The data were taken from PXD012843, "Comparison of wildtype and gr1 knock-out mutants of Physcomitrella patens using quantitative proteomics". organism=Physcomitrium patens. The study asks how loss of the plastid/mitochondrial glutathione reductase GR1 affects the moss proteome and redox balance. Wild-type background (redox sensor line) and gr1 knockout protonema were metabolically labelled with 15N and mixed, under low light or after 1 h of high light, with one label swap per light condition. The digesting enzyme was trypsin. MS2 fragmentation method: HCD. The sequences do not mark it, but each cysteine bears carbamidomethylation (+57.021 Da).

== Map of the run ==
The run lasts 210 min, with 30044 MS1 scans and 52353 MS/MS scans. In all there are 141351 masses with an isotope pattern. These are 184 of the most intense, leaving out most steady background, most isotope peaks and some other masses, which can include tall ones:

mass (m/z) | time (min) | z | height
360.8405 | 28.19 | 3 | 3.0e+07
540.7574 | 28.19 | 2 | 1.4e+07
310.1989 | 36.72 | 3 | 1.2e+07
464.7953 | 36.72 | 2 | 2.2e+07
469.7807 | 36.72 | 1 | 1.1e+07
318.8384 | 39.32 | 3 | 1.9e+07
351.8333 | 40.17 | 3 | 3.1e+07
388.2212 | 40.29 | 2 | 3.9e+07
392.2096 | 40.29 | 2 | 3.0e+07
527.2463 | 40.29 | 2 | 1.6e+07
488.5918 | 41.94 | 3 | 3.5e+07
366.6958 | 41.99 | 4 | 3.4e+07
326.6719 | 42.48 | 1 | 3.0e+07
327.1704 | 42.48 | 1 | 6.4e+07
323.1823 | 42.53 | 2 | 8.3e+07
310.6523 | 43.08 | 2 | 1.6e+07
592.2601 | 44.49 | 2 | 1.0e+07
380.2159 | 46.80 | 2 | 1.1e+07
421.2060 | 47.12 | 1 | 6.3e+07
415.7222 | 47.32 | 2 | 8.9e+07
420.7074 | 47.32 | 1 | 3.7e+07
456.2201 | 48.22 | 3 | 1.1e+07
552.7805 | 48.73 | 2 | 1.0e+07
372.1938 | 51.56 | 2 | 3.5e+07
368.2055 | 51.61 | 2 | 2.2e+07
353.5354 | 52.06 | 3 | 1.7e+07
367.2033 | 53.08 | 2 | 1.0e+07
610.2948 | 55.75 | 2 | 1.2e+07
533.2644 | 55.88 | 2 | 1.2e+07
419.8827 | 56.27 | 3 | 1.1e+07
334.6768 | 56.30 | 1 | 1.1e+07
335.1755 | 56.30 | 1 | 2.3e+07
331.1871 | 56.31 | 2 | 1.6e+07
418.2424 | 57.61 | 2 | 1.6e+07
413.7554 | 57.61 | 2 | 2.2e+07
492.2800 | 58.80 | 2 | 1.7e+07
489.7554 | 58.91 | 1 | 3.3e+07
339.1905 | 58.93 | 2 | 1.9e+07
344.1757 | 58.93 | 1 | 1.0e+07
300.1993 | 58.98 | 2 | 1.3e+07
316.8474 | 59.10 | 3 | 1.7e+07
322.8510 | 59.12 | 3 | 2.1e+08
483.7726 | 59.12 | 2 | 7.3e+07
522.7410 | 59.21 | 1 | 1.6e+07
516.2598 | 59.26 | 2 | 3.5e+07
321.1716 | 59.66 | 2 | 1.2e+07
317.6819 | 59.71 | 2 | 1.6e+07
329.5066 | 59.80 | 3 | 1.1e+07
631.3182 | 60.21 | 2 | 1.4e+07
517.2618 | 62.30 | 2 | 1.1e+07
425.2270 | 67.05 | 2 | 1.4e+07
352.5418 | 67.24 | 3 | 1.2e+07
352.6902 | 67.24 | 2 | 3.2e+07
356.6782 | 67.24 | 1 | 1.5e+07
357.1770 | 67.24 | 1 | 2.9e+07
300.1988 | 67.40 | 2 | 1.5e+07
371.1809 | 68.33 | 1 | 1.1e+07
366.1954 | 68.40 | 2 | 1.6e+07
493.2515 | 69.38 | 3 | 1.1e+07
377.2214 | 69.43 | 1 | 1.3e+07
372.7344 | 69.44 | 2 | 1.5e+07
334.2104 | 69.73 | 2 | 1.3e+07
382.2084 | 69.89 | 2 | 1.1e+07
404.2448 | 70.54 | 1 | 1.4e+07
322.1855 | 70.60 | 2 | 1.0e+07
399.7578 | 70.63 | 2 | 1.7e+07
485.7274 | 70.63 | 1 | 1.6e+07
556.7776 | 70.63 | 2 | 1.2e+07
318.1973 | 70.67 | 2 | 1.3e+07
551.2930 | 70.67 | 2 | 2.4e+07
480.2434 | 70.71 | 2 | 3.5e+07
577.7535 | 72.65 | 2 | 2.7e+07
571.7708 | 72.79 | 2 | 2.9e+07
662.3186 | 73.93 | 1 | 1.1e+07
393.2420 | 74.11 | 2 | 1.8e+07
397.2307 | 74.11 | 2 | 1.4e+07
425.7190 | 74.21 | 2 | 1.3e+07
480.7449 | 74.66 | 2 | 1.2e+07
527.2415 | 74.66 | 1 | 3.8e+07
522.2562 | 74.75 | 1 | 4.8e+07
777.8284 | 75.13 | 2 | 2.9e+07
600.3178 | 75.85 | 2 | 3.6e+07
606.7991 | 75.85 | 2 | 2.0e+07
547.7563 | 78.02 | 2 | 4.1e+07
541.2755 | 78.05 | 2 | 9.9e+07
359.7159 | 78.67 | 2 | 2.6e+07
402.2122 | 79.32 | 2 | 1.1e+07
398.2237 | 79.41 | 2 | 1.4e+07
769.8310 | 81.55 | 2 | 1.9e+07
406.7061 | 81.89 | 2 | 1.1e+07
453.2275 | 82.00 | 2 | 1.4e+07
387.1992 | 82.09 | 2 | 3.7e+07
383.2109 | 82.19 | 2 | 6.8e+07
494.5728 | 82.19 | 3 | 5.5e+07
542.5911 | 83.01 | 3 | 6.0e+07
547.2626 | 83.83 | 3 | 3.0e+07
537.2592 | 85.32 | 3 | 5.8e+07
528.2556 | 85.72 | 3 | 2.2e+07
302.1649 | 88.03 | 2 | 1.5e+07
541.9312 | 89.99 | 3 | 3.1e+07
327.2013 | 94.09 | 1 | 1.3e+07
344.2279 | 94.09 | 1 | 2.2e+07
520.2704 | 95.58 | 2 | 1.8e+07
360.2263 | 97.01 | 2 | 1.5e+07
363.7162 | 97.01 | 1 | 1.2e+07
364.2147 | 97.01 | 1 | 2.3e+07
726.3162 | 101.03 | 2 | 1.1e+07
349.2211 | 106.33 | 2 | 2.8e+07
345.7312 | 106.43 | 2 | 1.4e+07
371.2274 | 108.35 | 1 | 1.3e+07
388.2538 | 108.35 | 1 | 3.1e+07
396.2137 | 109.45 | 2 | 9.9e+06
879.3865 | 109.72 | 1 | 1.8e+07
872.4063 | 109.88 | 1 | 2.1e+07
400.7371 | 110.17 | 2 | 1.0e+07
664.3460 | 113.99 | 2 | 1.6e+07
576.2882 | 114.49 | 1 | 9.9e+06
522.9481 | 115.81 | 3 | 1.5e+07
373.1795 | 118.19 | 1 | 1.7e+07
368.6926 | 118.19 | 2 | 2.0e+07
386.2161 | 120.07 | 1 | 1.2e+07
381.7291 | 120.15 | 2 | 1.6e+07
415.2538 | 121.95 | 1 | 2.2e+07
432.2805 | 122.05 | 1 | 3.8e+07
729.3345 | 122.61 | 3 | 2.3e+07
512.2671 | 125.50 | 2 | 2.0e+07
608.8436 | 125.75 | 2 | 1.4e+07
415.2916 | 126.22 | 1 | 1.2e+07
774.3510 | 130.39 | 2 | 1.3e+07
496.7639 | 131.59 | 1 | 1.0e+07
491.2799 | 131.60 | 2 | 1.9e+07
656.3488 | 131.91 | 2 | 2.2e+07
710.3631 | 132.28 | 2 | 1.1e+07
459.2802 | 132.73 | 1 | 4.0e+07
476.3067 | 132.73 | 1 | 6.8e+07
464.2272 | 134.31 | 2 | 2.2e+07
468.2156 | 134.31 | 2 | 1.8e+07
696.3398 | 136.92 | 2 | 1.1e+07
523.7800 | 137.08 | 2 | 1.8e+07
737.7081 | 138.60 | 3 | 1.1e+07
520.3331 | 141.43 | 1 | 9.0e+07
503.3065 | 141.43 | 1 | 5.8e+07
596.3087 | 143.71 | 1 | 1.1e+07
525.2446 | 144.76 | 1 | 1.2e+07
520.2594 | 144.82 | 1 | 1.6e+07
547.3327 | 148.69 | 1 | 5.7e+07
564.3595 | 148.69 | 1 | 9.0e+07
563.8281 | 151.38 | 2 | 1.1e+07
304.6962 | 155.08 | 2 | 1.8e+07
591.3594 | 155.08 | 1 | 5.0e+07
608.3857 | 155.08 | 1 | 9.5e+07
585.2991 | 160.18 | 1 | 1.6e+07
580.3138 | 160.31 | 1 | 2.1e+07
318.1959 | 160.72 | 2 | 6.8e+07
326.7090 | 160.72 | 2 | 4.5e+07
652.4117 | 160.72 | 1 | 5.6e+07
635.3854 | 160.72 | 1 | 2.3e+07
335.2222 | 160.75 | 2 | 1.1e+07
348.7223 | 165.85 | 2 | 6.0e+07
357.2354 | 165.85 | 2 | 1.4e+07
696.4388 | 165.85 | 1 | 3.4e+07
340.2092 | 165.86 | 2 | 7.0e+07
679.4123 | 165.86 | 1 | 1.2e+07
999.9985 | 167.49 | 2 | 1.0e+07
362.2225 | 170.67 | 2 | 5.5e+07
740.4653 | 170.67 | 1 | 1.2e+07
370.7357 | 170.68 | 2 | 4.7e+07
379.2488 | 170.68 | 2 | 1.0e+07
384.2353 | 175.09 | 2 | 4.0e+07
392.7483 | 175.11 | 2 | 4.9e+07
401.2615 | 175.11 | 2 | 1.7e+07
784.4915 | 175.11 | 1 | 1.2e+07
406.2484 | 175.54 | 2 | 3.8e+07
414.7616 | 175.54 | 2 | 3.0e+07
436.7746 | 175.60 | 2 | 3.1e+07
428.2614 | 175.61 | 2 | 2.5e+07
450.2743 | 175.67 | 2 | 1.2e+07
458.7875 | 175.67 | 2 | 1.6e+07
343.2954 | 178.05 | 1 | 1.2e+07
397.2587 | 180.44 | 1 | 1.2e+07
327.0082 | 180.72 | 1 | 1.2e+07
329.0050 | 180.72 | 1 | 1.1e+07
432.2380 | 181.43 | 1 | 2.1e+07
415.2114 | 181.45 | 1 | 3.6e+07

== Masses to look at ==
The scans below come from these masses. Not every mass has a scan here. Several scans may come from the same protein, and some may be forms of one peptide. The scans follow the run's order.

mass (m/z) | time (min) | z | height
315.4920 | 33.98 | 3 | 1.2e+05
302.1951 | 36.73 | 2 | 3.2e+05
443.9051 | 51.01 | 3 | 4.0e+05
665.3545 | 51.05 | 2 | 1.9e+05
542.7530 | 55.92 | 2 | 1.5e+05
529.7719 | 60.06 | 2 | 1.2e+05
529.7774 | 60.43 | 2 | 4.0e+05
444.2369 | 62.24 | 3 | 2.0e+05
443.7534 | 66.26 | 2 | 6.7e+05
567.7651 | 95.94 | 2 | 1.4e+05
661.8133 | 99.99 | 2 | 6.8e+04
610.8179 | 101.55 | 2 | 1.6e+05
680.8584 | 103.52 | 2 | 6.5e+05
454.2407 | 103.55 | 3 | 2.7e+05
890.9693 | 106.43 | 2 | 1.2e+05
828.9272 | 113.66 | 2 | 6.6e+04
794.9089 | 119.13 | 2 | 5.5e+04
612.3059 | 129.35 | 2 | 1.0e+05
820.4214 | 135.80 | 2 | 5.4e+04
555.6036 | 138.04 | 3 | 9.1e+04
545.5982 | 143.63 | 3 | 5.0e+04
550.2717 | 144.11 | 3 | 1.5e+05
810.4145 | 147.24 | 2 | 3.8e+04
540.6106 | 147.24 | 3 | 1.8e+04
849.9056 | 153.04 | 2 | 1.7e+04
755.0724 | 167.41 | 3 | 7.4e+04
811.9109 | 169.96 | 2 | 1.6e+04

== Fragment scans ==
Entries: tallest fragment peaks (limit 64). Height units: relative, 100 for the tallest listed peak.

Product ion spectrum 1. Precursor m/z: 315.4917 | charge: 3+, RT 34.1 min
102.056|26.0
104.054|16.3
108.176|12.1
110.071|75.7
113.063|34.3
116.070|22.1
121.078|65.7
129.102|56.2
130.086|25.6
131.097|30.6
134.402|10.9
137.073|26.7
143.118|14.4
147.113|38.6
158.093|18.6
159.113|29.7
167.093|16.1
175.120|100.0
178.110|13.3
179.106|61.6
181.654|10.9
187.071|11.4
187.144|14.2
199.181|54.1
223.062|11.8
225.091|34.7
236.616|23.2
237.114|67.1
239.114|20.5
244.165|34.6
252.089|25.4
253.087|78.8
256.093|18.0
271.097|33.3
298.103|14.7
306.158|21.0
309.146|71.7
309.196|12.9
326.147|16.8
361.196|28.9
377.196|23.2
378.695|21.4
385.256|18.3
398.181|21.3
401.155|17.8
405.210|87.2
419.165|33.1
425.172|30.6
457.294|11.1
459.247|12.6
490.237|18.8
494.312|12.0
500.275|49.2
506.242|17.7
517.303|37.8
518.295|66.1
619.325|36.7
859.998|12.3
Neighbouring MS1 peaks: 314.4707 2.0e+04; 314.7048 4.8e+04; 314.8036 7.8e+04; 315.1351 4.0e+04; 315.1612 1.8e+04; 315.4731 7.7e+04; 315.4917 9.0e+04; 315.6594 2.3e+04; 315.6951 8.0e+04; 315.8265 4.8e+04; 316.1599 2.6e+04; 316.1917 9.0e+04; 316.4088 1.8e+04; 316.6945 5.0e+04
Sequences that fit:
1. STHLEAMR | confident
Source protein: fructokinase (LOC112278449, A0A7I4CW46)
What each peak is: 175.120: y1, 306.158: y2, 377.196: y3, 506.242: y4, 619.325: y5, 378.695: y6(2+), 326.147: b3, 158.093: y1-NH3, 102.056: imm E, 104.054: imm M, 110.071: imm H

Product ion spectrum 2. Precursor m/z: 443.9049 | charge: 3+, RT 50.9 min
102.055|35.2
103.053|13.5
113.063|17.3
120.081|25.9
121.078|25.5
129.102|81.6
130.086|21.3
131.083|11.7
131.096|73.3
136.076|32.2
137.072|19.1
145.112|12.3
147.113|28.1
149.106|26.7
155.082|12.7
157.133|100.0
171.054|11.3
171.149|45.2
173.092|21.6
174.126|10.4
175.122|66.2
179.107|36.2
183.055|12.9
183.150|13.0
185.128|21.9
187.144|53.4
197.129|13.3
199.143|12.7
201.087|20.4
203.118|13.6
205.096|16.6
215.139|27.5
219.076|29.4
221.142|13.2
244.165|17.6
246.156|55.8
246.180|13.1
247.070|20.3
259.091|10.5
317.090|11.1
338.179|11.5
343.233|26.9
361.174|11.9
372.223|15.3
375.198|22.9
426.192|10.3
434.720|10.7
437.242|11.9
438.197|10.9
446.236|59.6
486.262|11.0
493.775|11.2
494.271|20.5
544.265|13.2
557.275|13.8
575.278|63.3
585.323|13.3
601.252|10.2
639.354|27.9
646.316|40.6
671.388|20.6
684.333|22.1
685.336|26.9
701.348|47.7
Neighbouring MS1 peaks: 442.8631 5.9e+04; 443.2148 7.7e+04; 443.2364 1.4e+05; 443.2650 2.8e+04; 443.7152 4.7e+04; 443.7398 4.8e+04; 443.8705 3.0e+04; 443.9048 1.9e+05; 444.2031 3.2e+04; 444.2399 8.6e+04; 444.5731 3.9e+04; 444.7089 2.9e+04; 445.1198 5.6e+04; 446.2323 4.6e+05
Sequences that fit:
1. VVKEEVAEAEAR | confident
Source protein: FAD-binding PCMH-type domain-containing protein (LOC112283902, A0A2K1KH35)
What each peak is: 175.122: y1, 246.156: y2, 375.198: y3, 446.236: y4, 575.278: y5, 646.316: y6, 199.143: b2, 585.323: b5, 171.149: a2, 102.055: imm E

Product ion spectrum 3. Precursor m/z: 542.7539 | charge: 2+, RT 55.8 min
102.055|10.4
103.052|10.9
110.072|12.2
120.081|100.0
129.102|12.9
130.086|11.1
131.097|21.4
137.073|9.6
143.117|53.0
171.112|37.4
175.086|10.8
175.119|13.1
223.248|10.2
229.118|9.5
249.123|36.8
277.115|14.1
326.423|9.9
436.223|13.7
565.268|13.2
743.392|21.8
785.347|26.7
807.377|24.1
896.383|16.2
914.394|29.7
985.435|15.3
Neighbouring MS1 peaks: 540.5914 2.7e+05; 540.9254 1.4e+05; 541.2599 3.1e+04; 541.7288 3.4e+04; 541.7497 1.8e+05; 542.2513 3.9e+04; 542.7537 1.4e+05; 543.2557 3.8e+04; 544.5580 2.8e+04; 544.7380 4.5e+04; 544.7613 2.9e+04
Sequences that fit:
1. VAEGYEMASK | confident
Source protein: T-complex protein 1 subunit epsilon (LOC112273252, A9TJ27)
What each peak is: 436.223: y4, 565.268: y5, 785.347: y7, 914.394: y8, 985.435: y9, 171.112: b2, 129.102: y1-H2O, 130.086: y1-NH3, 896.383: y8-H2O, 143.117: a2, 102.055: imm E

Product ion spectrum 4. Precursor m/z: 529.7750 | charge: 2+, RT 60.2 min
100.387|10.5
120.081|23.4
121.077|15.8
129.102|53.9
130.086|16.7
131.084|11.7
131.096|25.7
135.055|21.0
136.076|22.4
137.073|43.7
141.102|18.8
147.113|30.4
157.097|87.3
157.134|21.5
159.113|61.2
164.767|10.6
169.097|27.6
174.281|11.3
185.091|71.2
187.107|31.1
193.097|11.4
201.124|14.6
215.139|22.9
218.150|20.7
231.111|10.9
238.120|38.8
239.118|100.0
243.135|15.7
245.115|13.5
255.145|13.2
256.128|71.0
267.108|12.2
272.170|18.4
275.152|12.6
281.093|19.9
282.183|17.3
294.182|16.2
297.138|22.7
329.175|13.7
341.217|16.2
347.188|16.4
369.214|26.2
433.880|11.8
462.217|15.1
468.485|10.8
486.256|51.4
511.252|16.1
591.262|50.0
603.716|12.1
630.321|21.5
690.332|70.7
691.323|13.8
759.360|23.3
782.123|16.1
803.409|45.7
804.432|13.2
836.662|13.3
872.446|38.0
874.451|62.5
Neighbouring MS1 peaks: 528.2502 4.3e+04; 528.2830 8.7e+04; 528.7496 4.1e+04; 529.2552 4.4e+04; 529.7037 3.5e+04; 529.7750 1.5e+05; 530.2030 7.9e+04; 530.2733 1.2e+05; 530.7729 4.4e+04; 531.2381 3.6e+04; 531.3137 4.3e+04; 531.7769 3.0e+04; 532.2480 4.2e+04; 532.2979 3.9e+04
Sequences that fit:
1. SPALVEDEAK | confident
Source protein: fructokinase (LOC112278449, A0A7I4CW46)
What each peak is: 147.113: y1, 218.150: y2, 347.188: y3, 462.217: y4, 591.262: y5, 690.332: y6, 803.409: y7, 874.451: y8, 486.256: y9(2+), 185.091: b2, 256.128: b3, 369.214: b4, 129.102: y1-H2O, 130.086: y1-NH3, 201.124: y2-NH3, 238.120: b3-H2O, 157.097: a2, 341.217: a4, 141.102: internal-PA-CO, 169.097: internal-PA, 282.183: internal-PAL

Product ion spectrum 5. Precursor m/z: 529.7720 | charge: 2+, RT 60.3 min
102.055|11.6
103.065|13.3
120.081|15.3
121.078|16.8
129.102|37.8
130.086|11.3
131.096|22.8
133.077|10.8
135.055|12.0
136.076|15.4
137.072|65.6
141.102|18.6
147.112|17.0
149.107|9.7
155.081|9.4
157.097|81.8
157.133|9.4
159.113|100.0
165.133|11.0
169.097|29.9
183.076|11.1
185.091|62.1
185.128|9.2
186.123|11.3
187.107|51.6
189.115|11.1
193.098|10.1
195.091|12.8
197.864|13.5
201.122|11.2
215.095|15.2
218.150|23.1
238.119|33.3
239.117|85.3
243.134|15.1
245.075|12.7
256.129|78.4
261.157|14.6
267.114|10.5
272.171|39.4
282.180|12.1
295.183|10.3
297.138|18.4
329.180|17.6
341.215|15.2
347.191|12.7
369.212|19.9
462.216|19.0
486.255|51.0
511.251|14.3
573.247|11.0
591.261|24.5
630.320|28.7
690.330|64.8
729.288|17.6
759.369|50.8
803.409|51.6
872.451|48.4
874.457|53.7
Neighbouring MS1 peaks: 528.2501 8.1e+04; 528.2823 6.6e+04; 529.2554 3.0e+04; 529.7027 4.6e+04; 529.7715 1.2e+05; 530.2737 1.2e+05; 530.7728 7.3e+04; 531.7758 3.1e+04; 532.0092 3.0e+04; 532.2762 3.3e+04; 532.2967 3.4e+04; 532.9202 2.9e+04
The same precursor as scan 4 and at about the same time. Shared peaks include scan 4's y2, y3, y4, y5, y6, y7, y8 and y9(2+).
Sequences that fit:
1. SPALVEDEAK | confident
Source protein: fructokinase (LOC112278449, A0A7I4CW46)
What each peak is: 147.112: y1, 218.150: y2, 347.191: y3, 462.216: y4, 591.261: y5, 690.330: y6, 803.409: y7, 874.457: y8, 486.255: y9(2+), 185.091: b2, 256.129: b3, 369.212: b4, 129.102: y1-H2O, 130.086: y1-NH3, 201.122: y2-NH3, 329.180: y3-H2O, 573.247: y5-H2O, 238.119: b3-H2O, 157.097: a2, 341.215: a4, 141.102: internal-PA-CO, 157.133: internal-AL-CO, 169.097: internal-PA, 185.128: internal-AL, 245.075: internal-ED, 282.180: internal-PAL, 102.055: imm E

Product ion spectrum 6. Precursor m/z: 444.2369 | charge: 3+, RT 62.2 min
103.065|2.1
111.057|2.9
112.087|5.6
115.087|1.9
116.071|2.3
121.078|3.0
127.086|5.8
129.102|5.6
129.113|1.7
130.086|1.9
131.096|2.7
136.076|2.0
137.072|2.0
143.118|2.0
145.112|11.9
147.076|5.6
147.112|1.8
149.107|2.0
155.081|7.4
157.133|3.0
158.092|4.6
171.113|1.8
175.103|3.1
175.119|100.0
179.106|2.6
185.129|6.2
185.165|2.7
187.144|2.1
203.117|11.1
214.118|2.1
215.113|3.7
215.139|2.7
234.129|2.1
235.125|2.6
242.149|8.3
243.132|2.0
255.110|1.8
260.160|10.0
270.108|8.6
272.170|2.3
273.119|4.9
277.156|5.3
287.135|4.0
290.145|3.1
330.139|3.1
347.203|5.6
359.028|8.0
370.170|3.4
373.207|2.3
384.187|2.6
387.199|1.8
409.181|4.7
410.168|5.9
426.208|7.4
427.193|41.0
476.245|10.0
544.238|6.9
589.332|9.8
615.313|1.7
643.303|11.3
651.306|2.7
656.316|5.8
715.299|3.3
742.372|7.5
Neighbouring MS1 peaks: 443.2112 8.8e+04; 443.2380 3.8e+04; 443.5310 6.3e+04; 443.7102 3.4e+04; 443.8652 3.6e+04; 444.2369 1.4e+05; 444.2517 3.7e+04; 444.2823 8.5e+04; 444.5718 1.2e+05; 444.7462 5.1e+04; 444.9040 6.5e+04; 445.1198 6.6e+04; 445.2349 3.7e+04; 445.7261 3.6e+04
Sequences that fit:
1. EREEVVIETAR | confident
Source protein: Aldehyde oxidase (LOC112282929, A0A2K1KK97)
What each peak is: 175.119: y1, 347.203: y3, 476.245: y4, 589.332: y5, 544.238: b4, 643.303: b5, 742.372: b6, 158.092: y1-NH3, 387.199: a3, 615.313: a5, 112.087: imm R-NH3, 129.113: imm R

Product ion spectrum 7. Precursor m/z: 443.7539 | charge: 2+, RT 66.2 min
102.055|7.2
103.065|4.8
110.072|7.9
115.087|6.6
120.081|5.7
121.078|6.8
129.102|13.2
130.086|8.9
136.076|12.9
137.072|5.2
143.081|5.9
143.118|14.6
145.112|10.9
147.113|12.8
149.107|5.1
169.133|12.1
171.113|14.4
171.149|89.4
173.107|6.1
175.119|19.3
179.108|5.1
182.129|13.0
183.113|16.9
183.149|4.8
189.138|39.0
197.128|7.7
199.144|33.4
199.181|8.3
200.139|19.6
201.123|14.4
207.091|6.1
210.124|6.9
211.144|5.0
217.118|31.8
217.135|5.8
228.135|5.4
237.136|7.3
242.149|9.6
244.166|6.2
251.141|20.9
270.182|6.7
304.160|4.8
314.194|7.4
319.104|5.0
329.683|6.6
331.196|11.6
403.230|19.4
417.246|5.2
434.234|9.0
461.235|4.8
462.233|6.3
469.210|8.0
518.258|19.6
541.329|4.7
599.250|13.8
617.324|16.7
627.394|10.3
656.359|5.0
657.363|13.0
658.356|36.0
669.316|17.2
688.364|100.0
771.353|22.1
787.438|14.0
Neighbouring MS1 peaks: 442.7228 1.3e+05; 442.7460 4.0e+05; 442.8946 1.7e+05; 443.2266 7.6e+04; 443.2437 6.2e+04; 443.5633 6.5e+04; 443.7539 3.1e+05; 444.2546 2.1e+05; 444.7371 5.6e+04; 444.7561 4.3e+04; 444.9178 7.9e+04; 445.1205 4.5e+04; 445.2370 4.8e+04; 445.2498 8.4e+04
Sequences that fit:
1. VVAVDVER | confident
Source protein: FAD-binding PCMH-type domain-containing protein (LOC112283902, A0A2K1KH35)
What each peak is: 175.119: y1, 304.160: y2, 403.230: y3, 518.258: y4, 617.324: y5, 688.364: y6, 787.438: y7, 199.144: b2, 270.182: b3, 171.149: a2, 102.055: imm E

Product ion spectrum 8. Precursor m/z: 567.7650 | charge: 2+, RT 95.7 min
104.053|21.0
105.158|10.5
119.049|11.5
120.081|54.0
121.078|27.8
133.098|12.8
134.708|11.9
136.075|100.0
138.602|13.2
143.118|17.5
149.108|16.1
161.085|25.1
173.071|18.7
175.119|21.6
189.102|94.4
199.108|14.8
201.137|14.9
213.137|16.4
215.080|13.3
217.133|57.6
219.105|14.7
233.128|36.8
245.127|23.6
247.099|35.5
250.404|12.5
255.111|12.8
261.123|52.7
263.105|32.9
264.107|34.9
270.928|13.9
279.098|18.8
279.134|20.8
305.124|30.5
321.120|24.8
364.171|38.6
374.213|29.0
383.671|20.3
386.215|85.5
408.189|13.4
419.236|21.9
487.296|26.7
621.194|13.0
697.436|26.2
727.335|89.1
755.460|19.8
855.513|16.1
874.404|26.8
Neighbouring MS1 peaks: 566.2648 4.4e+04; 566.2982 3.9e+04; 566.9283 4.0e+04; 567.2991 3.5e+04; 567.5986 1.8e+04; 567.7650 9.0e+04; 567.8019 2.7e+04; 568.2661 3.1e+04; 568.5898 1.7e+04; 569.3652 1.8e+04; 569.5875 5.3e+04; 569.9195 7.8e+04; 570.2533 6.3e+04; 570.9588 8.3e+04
Sequences that fit:
1. YPFPEDPNR | fairly confident
Source protein: V-type proton ATPase subunit a (LOC112277881, A0A2K1ICJ6)
What each peak is: 175.119: y1, 386.215: y3, 727.335: y6, 364.171: y6(2+), 874.404: y7, 261.123: b2, 408.189: b3, 233.128: a2, 120.081: imm F, 136.075: imm Y

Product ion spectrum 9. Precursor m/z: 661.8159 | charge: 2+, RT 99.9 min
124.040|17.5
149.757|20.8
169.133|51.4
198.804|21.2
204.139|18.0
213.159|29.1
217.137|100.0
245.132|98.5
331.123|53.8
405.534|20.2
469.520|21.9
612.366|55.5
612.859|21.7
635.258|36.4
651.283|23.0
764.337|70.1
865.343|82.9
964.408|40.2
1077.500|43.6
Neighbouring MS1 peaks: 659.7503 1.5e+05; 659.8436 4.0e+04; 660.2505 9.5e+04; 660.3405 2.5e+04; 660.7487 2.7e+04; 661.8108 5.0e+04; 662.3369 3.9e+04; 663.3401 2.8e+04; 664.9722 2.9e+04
Sequences that fit:
1. LMLVTEGGEGCR at M+1 | fairly confident
Source protein: fructokinase (LOC112278449, A0A7I4CW46)
What each peak is: 635.258: y6, 865.343: y8, 964.408: y9, 1077.500: y10, 245.132: b2, 217.137: a2, 213.159: internal-LV

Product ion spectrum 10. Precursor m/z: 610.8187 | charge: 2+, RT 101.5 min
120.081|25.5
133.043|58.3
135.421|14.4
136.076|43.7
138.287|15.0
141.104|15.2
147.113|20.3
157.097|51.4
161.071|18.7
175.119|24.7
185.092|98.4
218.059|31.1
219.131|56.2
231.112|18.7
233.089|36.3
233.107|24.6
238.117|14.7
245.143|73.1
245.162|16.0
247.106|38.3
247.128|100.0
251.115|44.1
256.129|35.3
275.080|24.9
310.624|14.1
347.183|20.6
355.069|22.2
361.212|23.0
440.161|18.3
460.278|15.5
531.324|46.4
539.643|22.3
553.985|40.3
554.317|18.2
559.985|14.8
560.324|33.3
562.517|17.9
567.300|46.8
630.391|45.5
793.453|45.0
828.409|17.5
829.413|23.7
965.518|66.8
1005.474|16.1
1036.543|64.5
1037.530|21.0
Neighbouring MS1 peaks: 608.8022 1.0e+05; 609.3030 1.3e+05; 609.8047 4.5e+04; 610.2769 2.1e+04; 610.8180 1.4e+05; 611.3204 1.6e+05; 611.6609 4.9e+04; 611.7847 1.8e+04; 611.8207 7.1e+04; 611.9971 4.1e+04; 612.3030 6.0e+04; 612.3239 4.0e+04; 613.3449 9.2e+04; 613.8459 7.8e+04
Sequences that fit:
1. SPAGDYVAVVSR | confident
Source protein: Photosynthesis system II assembly factor Ycf48/Hcf136-like domain-containing protein (PHYPA_019481, A0A2K1JCF0)
What each peak is: 175.119: y1, 531.324: y5, 630.391: y6, 793.453: y7, 1036.543: y10, 567.300: y11(2+), 185.092: b2, 256.129: b3, 238.117: b3-H2O, 157.097: a2, 136.076: imm Y

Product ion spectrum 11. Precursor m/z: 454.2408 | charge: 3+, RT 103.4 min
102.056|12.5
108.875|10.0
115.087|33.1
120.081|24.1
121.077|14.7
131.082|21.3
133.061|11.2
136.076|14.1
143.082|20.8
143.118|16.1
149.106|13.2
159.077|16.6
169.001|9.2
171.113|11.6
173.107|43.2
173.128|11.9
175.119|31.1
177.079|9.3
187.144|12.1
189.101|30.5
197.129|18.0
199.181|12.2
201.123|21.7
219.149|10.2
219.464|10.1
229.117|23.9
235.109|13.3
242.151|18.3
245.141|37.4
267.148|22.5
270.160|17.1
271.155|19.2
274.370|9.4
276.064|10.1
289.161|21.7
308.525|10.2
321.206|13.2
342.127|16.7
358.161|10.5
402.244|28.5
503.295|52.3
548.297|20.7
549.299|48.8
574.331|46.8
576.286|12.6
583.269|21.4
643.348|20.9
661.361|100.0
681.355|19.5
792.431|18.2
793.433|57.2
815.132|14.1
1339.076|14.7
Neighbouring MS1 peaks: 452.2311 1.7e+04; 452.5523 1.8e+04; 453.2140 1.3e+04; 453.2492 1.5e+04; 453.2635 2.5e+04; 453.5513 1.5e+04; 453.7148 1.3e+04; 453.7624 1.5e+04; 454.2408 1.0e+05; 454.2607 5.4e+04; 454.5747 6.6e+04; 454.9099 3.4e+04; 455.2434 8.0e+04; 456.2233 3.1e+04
Sequences that fit:
1. AAVEETVSATLNR | confident
Source protein: Photosynthesis system II assembly factor Ycf48/Hcf136-like domain-containing protein (PHYPA_019481, A0A2K1JCF0)
What each peak is: 175.119: y1, 289.161: y2, 402.244: y3, 503.295: y4, 574.331: y5, 661.361: y6, 143.082: b2, 242.151: b3, 643.348: y6-H2O, 583.269: b6-H2O, 115.087: a2, 358.161: internal-VEE, 102.056: imm E

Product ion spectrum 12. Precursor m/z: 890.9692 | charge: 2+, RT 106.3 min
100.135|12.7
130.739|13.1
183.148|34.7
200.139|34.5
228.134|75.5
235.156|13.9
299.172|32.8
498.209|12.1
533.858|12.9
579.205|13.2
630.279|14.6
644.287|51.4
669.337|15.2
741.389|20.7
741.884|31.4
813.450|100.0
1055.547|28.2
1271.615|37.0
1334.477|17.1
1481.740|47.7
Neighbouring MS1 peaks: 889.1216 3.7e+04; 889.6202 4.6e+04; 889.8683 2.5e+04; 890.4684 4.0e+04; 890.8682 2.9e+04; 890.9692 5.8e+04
Sequences that fit: none found

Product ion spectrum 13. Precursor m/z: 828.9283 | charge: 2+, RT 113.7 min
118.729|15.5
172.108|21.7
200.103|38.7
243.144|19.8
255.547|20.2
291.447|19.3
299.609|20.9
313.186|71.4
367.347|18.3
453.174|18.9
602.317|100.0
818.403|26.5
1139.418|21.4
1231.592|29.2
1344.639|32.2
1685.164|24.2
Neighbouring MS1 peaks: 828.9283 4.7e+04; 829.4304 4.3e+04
Sequences that fit:
1. QALIQDAVTDPATGEK | fairly confident
Source protein: V-type proton ATPase subunit a (LOC112277881, A0A2K1ICJ6)
What each peak is: 602.317: y6, 818.403: y8, 1231.592: y12, 1344.639: y13, 200.103: b2, 313.186: b3, 172.108: a2

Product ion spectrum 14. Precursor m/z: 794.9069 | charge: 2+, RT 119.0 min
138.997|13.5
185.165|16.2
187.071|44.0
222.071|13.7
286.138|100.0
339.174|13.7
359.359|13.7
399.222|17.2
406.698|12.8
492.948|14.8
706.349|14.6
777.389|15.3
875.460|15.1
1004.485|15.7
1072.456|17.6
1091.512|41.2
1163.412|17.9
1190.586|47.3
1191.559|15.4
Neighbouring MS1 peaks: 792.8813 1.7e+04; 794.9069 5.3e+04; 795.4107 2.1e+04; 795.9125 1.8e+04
Sequences that fit:
1. GEVIVSDLQTEN[Deamidated]GVK | fairly confident
2. GEVIVSDLQ[Deamidated]TENGVK | doubtful
These differ only in where the modification sits.
Source protein: FAD-binding PCMH-type domain-containing protein (LOC112283902, A0A2K1KH35)
What each peak is (best match): 1004.485: y9, 1091.512: y10, 1190.586: y11, 187.071: b2, 286.138: b3, 399.222: b4

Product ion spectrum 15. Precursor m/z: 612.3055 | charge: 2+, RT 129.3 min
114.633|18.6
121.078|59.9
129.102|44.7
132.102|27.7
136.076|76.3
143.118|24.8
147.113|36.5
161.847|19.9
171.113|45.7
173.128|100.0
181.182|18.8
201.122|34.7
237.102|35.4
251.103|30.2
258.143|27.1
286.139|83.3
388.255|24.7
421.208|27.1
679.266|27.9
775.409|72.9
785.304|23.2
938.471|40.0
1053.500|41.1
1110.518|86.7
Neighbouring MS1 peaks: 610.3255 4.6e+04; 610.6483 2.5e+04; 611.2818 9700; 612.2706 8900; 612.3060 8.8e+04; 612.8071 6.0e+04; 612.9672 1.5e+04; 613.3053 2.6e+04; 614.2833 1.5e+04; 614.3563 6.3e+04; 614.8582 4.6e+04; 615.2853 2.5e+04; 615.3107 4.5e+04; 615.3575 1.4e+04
Sequences that fit:
1. LGDYSNWLQK | confident
Source protein: Uncharacterized protein (LOC112284828, A9RCL2)
What each peak is: 147.113: y1, 388.255: y3, 775.409: y6, 938.471: y7, 1053.500: y8, 1110.518: y9, 171.113: b2, 286.139: b3, 129.102: y1-H2O, 143.118: a2, 258.143: a3, 251.103: internal-YS, 136.076: imm Y

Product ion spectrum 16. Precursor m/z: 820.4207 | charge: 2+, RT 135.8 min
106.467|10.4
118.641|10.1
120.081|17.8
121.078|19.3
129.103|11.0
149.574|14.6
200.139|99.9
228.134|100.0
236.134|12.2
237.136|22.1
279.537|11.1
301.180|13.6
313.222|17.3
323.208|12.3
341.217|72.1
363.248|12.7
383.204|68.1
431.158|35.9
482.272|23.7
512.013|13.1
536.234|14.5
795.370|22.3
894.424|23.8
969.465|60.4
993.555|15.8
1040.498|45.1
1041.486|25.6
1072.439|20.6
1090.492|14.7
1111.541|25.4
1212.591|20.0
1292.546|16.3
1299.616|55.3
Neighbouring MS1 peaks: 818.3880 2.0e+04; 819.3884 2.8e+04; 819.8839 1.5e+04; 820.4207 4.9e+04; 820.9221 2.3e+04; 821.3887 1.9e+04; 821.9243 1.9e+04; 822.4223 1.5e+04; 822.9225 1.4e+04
Sequences that fit:
1. NLLSTAAGSEDVVHVQ | confident
Source protein: FAD-binding PCMH-type domain-containing protein (LOC112283902, A0A2K1KH35)
What each peak is: 383.204: y3, 482.272: y4, 969.465: y9, 1040.498: y10, 1111.541: y11, 1212.591: y12, 1299.616: y13, 228.134: b2, 341.217: b3, 894.424: y8-H2O, 323.208: b3-H2O, 1041.486: b11-H2O, 200.139: a2, 313.222: a3, 237.136: internal-VH

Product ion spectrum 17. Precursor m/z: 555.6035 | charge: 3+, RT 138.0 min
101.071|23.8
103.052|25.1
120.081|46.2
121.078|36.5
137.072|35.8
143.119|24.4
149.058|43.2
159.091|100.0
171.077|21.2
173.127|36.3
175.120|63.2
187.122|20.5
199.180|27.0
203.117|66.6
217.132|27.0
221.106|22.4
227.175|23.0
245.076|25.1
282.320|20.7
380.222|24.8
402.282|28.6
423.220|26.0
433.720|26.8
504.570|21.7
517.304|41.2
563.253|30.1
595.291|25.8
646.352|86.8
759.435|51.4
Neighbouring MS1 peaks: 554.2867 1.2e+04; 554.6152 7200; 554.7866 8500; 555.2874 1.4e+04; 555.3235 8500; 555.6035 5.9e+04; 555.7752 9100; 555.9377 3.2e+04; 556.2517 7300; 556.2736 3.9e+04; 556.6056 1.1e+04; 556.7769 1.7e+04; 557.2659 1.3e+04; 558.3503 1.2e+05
Sequences that fit:
1. M[Oxidation]SQLDEWIEDVKR | confident
Source protein: FAD-binding PCMH-type domain-containing protein (LOC112283902, A0A2K1KH35)
What each peak is: 175.120: y1, 402.282: y3, 517.304: y4, 646.352: y5, 759.435: y6, 380.222: y6(2+), 595.291: y9(2+), 171.077: b2-CH4SO, 245.076: internal-DE, 101.071: imm Q, 159.091: imm W

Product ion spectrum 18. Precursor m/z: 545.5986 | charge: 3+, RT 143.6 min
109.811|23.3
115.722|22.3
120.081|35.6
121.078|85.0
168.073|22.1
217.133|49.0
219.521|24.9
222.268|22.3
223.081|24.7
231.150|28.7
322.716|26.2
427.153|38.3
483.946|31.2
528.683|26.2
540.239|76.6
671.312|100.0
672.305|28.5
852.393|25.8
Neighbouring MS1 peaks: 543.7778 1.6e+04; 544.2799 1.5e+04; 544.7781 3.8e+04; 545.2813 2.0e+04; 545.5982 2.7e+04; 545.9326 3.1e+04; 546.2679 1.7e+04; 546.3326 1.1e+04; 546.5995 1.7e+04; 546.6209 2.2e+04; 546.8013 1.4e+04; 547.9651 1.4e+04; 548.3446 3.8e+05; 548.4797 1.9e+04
Sequences that fit:
1. DSSHIPDVIGFEYR | tentative
Source protein: Phosphatidic acid phosphatase type 2/haloperoxidase domain-containing protein (LOC112293688, A9RL46), if the peptide is right
What each peak is: 671.312: y5, 427.153: b4, 540.239: b5, 120.081: imm F

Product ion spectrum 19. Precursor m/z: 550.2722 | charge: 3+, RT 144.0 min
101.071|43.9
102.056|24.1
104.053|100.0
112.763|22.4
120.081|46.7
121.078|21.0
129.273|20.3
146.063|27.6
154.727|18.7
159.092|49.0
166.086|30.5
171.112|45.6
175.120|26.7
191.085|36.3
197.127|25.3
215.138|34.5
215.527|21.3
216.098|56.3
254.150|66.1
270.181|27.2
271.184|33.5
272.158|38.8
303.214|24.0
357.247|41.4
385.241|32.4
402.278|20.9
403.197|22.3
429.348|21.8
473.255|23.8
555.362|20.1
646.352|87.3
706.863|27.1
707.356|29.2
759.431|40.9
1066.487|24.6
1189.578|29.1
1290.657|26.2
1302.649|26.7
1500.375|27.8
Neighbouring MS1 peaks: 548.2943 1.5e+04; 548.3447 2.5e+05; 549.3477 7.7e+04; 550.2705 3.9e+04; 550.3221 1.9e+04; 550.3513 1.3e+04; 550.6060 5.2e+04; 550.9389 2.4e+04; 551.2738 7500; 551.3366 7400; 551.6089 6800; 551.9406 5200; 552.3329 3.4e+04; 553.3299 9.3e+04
Against scan 17, this peptide measures about 15.99 Da lighter. Recurring here: that scan's y1, y3, y5 and y6.
Sequences that fit:
1. MSQLDEWIEDVKR | confident
Source protein: FAD-binding PCMH-type domain-containing protein (LOC112283902, A0A2K1KH35)
What each peak is: 175.120: y1, 303.214: y2, 402.278: y3, 646.352: y5, 759.431: y6, 473.255: y7(2+), 1189.578: y9, 1302.649: y10, 706.863: y11-H2O(2+), 707.356: y11-NH3(2+), 191.085: a2, 101.071: imm Q, 102.056: imm E, 104.053: imm M, 159.092: imm W

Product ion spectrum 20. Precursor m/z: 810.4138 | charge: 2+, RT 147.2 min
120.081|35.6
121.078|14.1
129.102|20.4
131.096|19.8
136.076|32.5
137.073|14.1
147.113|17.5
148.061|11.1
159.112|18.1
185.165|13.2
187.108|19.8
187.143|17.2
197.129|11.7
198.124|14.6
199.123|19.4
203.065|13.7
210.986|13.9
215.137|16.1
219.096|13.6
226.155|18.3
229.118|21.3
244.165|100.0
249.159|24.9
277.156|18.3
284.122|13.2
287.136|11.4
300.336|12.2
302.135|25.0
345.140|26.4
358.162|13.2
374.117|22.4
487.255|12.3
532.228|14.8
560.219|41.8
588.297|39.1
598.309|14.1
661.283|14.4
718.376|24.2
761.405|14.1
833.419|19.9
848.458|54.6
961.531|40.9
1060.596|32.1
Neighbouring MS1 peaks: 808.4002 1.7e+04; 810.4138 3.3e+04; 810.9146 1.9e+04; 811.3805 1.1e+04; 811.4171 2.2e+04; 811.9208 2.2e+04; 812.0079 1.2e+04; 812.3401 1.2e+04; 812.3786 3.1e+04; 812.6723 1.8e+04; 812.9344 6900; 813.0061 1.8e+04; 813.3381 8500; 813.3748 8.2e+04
Sequences that fit:
1. VSDEEVIFLTGADPK | confident
Source protein: fructokinase (LOC112278449, A0A7I4CW46)
What each peak is: 147.113: y1, 244.165: y2, 487.255: y5, 588.297: y6, 848.458: y8, 961.531: y9, 1060.596: y10, 187.108: b2, 302.135: b3, 560.219: b5, 129.102: y1-H2O, 226.155: y2-H2O, 284.122: b3-H2O, 159.112: a2, 532.228: a5, 187.143: internal-LT-CO, 197.129: internal-LT-H2O, 203.065: internal-SD, 215.137: internal-LT, 229.118: internal-EV, 345.140: internal-TGAD, 358.162: internal-EEV, 374.117: internal-DEE, 120.081: imm F

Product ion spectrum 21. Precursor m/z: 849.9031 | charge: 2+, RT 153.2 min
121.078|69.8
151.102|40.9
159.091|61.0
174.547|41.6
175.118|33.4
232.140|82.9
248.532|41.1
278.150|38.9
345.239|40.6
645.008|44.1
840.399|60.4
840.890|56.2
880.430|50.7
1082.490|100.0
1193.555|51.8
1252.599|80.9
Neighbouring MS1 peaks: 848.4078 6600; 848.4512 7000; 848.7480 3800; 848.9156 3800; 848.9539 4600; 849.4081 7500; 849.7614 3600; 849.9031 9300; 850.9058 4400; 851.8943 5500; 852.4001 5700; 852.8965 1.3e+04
Sequences that fit:
1. QGLM[Oxidation]GIDSALYWDGR at M+1 | fairly confident
Source protein: Peroxidase (LOC112272846, A9U297)
What each peak is: 175.118: y1, 232.140: y2, 880.430: y7, 1082.490: y9, 1252.599: y11, 840.399: precursor-H2O(2+), 840.890: precursor-NH3(2+), 159.091: imm W

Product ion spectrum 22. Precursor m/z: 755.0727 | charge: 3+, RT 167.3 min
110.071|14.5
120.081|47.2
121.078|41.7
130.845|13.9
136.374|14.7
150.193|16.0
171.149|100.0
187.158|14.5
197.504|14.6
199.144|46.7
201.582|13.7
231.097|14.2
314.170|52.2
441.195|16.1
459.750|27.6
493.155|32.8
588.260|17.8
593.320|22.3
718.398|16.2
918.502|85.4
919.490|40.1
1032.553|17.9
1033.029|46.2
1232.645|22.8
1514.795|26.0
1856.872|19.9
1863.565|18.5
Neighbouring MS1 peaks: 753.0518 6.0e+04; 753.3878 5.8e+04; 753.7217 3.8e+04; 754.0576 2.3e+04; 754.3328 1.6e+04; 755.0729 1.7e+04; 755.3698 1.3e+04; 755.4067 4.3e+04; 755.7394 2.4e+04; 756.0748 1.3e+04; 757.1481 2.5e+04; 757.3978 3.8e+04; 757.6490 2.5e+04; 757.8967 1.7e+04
Sequences that fit:
1. VVDLGGAHPSVAELPLDDFLAK | fairly confident
Source protein: Aldehyde oxidase (LOC112282929, A0A2K1KK97)
What each peak is: 593.320: y5, 918.502: y8, 459.750: y8(2+), 1514.795: y14, 1033.029: y20(2+), 199.144: b2, 314.170: b3, 1032.553: b11, 1232.645: b13, 171.149: a2, 441.195: internal-PLDD, 110.071: imm H, 120.081: imm F

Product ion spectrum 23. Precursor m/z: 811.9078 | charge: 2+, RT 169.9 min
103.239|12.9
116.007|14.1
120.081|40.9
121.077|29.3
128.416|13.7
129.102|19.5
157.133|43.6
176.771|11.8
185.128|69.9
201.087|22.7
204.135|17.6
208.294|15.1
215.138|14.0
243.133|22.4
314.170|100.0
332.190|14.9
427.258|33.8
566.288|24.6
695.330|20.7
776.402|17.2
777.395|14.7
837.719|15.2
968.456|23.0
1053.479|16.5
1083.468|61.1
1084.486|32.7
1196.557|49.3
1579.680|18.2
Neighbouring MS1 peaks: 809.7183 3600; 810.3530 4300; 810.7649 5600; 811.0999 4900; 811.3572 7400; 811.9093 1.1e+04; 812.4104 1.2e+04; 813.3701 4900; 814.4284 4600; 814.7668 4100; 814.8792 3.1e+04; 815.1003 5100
Sequences that fit:
1. IAELIDCLESFGAGK | confident
Source protein: Aldehyde oxidase (LOC112282929, A0A2K1KK97)
What each peak is: 204.135: y2, 332.190: y4, 566.288: y6, 695.330: y7, 968.456: y9, 1083.468: y10, 1196.557: y11, 185.128: b2, 314.170: b3, 427.258: b4, 129.102: y1-H2O, 157.133: a2, 201.087: internal-AE, 215.138: internal-EL-CO, 243.133: internal-EL, 120.081: imm F

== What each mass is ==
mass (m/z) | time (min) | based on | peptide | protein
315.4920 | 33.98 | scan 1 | STHLEAMR | fructokinase (A0A7I4CW46)
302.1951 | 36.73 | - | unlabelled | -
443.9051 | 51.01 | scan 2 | VVKEEVAEAEAR | FAD-binding PCMH-type domain-containing protein (A0A2K1KH35)
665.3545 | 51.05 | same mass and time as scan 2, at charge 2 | VVKEEVAEAEAR | FAD-binding PCMH-type domain-containing protein (A0A2K1KH35)
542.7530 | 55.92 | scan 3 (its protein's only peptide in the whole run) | VAEGYEMASK | T-complex protein 1 subunit epsilon (A9TJ27) (rests on one peptide)
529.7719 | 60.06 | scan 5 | SPALVEDEAK | fructokinase (A0A7I4CW46)
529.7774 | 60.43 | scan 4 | SPALVEDEAK | fructokinase (A0A7I4CW46)
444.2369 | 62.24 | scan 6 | EREEVVIETAR | Aldehyde oxidase (A0A2K1KK97)
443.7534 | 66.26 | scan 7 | VVAVDVER | FAD-binding PCMH-type domain-containing protein (A0A2K1KH35)
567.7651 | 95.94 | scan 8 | YPFPEDPNR | V-type proton ATPase subunit a (A0A2K1ICJ6)
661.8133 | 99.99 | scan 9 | LMLVTEGGEGCR at M+1 | fructokinase (A0A7I4CW46)
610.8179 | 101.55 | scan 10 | SPAGDYVAVVSR | Photosynthesis system II assembly factor Ycf48/Hcf136-like domain-containing protein (A0A2K1JCF0)
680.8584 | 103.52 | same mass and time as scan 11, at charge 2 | AAVEETVSATLNR | Photosynthesis system II assembly factor Ycf48/Hcf136-like domain-containing protein (A0A2K1JCF0)
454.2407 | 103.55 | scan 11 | AAVEETVSATLNR | Photosynthesis system II assembly factor Ycf48/Hcf136-like domain-containing protein (A0A2K1JCF0)
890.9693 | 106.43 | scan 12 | unlabelled | -
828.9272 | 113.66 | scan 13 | QALIQDAVTDPATGEK | V-type proton ATPase subunit a (A0A2K1ICJ6)
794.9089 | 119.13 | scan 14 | GEVIVSDLQTEN[Deamidated]GVK (site uncertain) | FAD-binding PCMH-type domain-containing protein (A0A2K1KH35)
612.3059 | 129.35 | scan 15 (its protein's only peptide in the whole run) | LGDYSNWLQK | Uncharacterized protein (A9RCL2) (rests on one peptide)
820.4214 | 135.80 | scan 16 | NLLSTAAGSEDVVHVQ | FAD-binding PCMH-type domain-containing protein (A0A2K1KH35)
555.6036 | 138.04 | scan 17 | M[Oxidation]SQLDEWIEDVKR | FAD-binding PCMH-type domain-containing protein (A0A2K1KH35)
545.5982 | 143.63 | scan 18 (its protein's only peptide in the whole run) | DSSHIPDVIGFEYR (uncertain) | Phosphatidic acid phosphatase type 2/haloperoxidase domain-containing protein (A9RL46), if the peptide is right (rests on one peptide)
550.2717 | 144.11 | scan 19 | MSQLDEWIEDVKR | FAD-binding PCMH-type domain-containing protein (A0A2K1KH35)
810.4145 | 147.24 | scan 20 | VSDEEVIFLTGADPK | fructokinase (A0A7I4CW46)
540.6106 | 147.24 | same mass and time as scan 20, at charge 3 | VSDEEVIFLTGADPK | fructokinase (A0A7I4CW46)
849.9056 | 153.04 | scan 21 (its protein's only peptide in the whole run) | QGLM[Oxidation]GIDSALYWDGR at M+1 | Peroxidase (A9U297) (rests on one peptide)
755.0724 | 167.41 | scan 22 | VVDLGGAHPSVAELPLDDFLAK | Aldehyde oxidase (A0A2K1KK97)
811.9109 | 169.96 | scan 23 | IAELIDCLESFGAGK | Aldehyde oxidase (A0A2K1KK97)

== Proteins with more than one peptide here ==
- Scans 1, 4, 5, 9 and 20: 4 peptides of fructokinase (LOC112278449, A0A7I4CW46). These scans cover residues 233-240, 282-296, 311-322 and 360-369 of its 412 residues.
- Scans 2, 7, 14, 16, 17 and 19: 5 peptides of FAD-binding PCMH-type domain-containing protein (LOC112283902, A0A2K1KH35). These scans cover residues 148-155, 226-240, 434-458 and 487-502 of its 643 residues.
- Scans 6, 22 and 23: 3 peptides of Aldehyde oxidase (LOC112282929, A0A2K1KK97). These scans cover residues 338-352, 406-427 and 480-490 of its 1363 residues.
- Scans 8 and 13: 2 peptides of V-type proton ATPase subunit a (LOC112277881, A0A2K1ICJ6). These scans cover residues 212-227 and 258-266 of its 817 residues.
- Scans 10 and 11: 2 peptides of Photosynthesis system II assembly factor Ycf48/Hcf136-like domain-containing protein (PHYPA_019481, A0A2K1JCF0). These scans cover residues 321-333 and 355-366 of its 502 residues.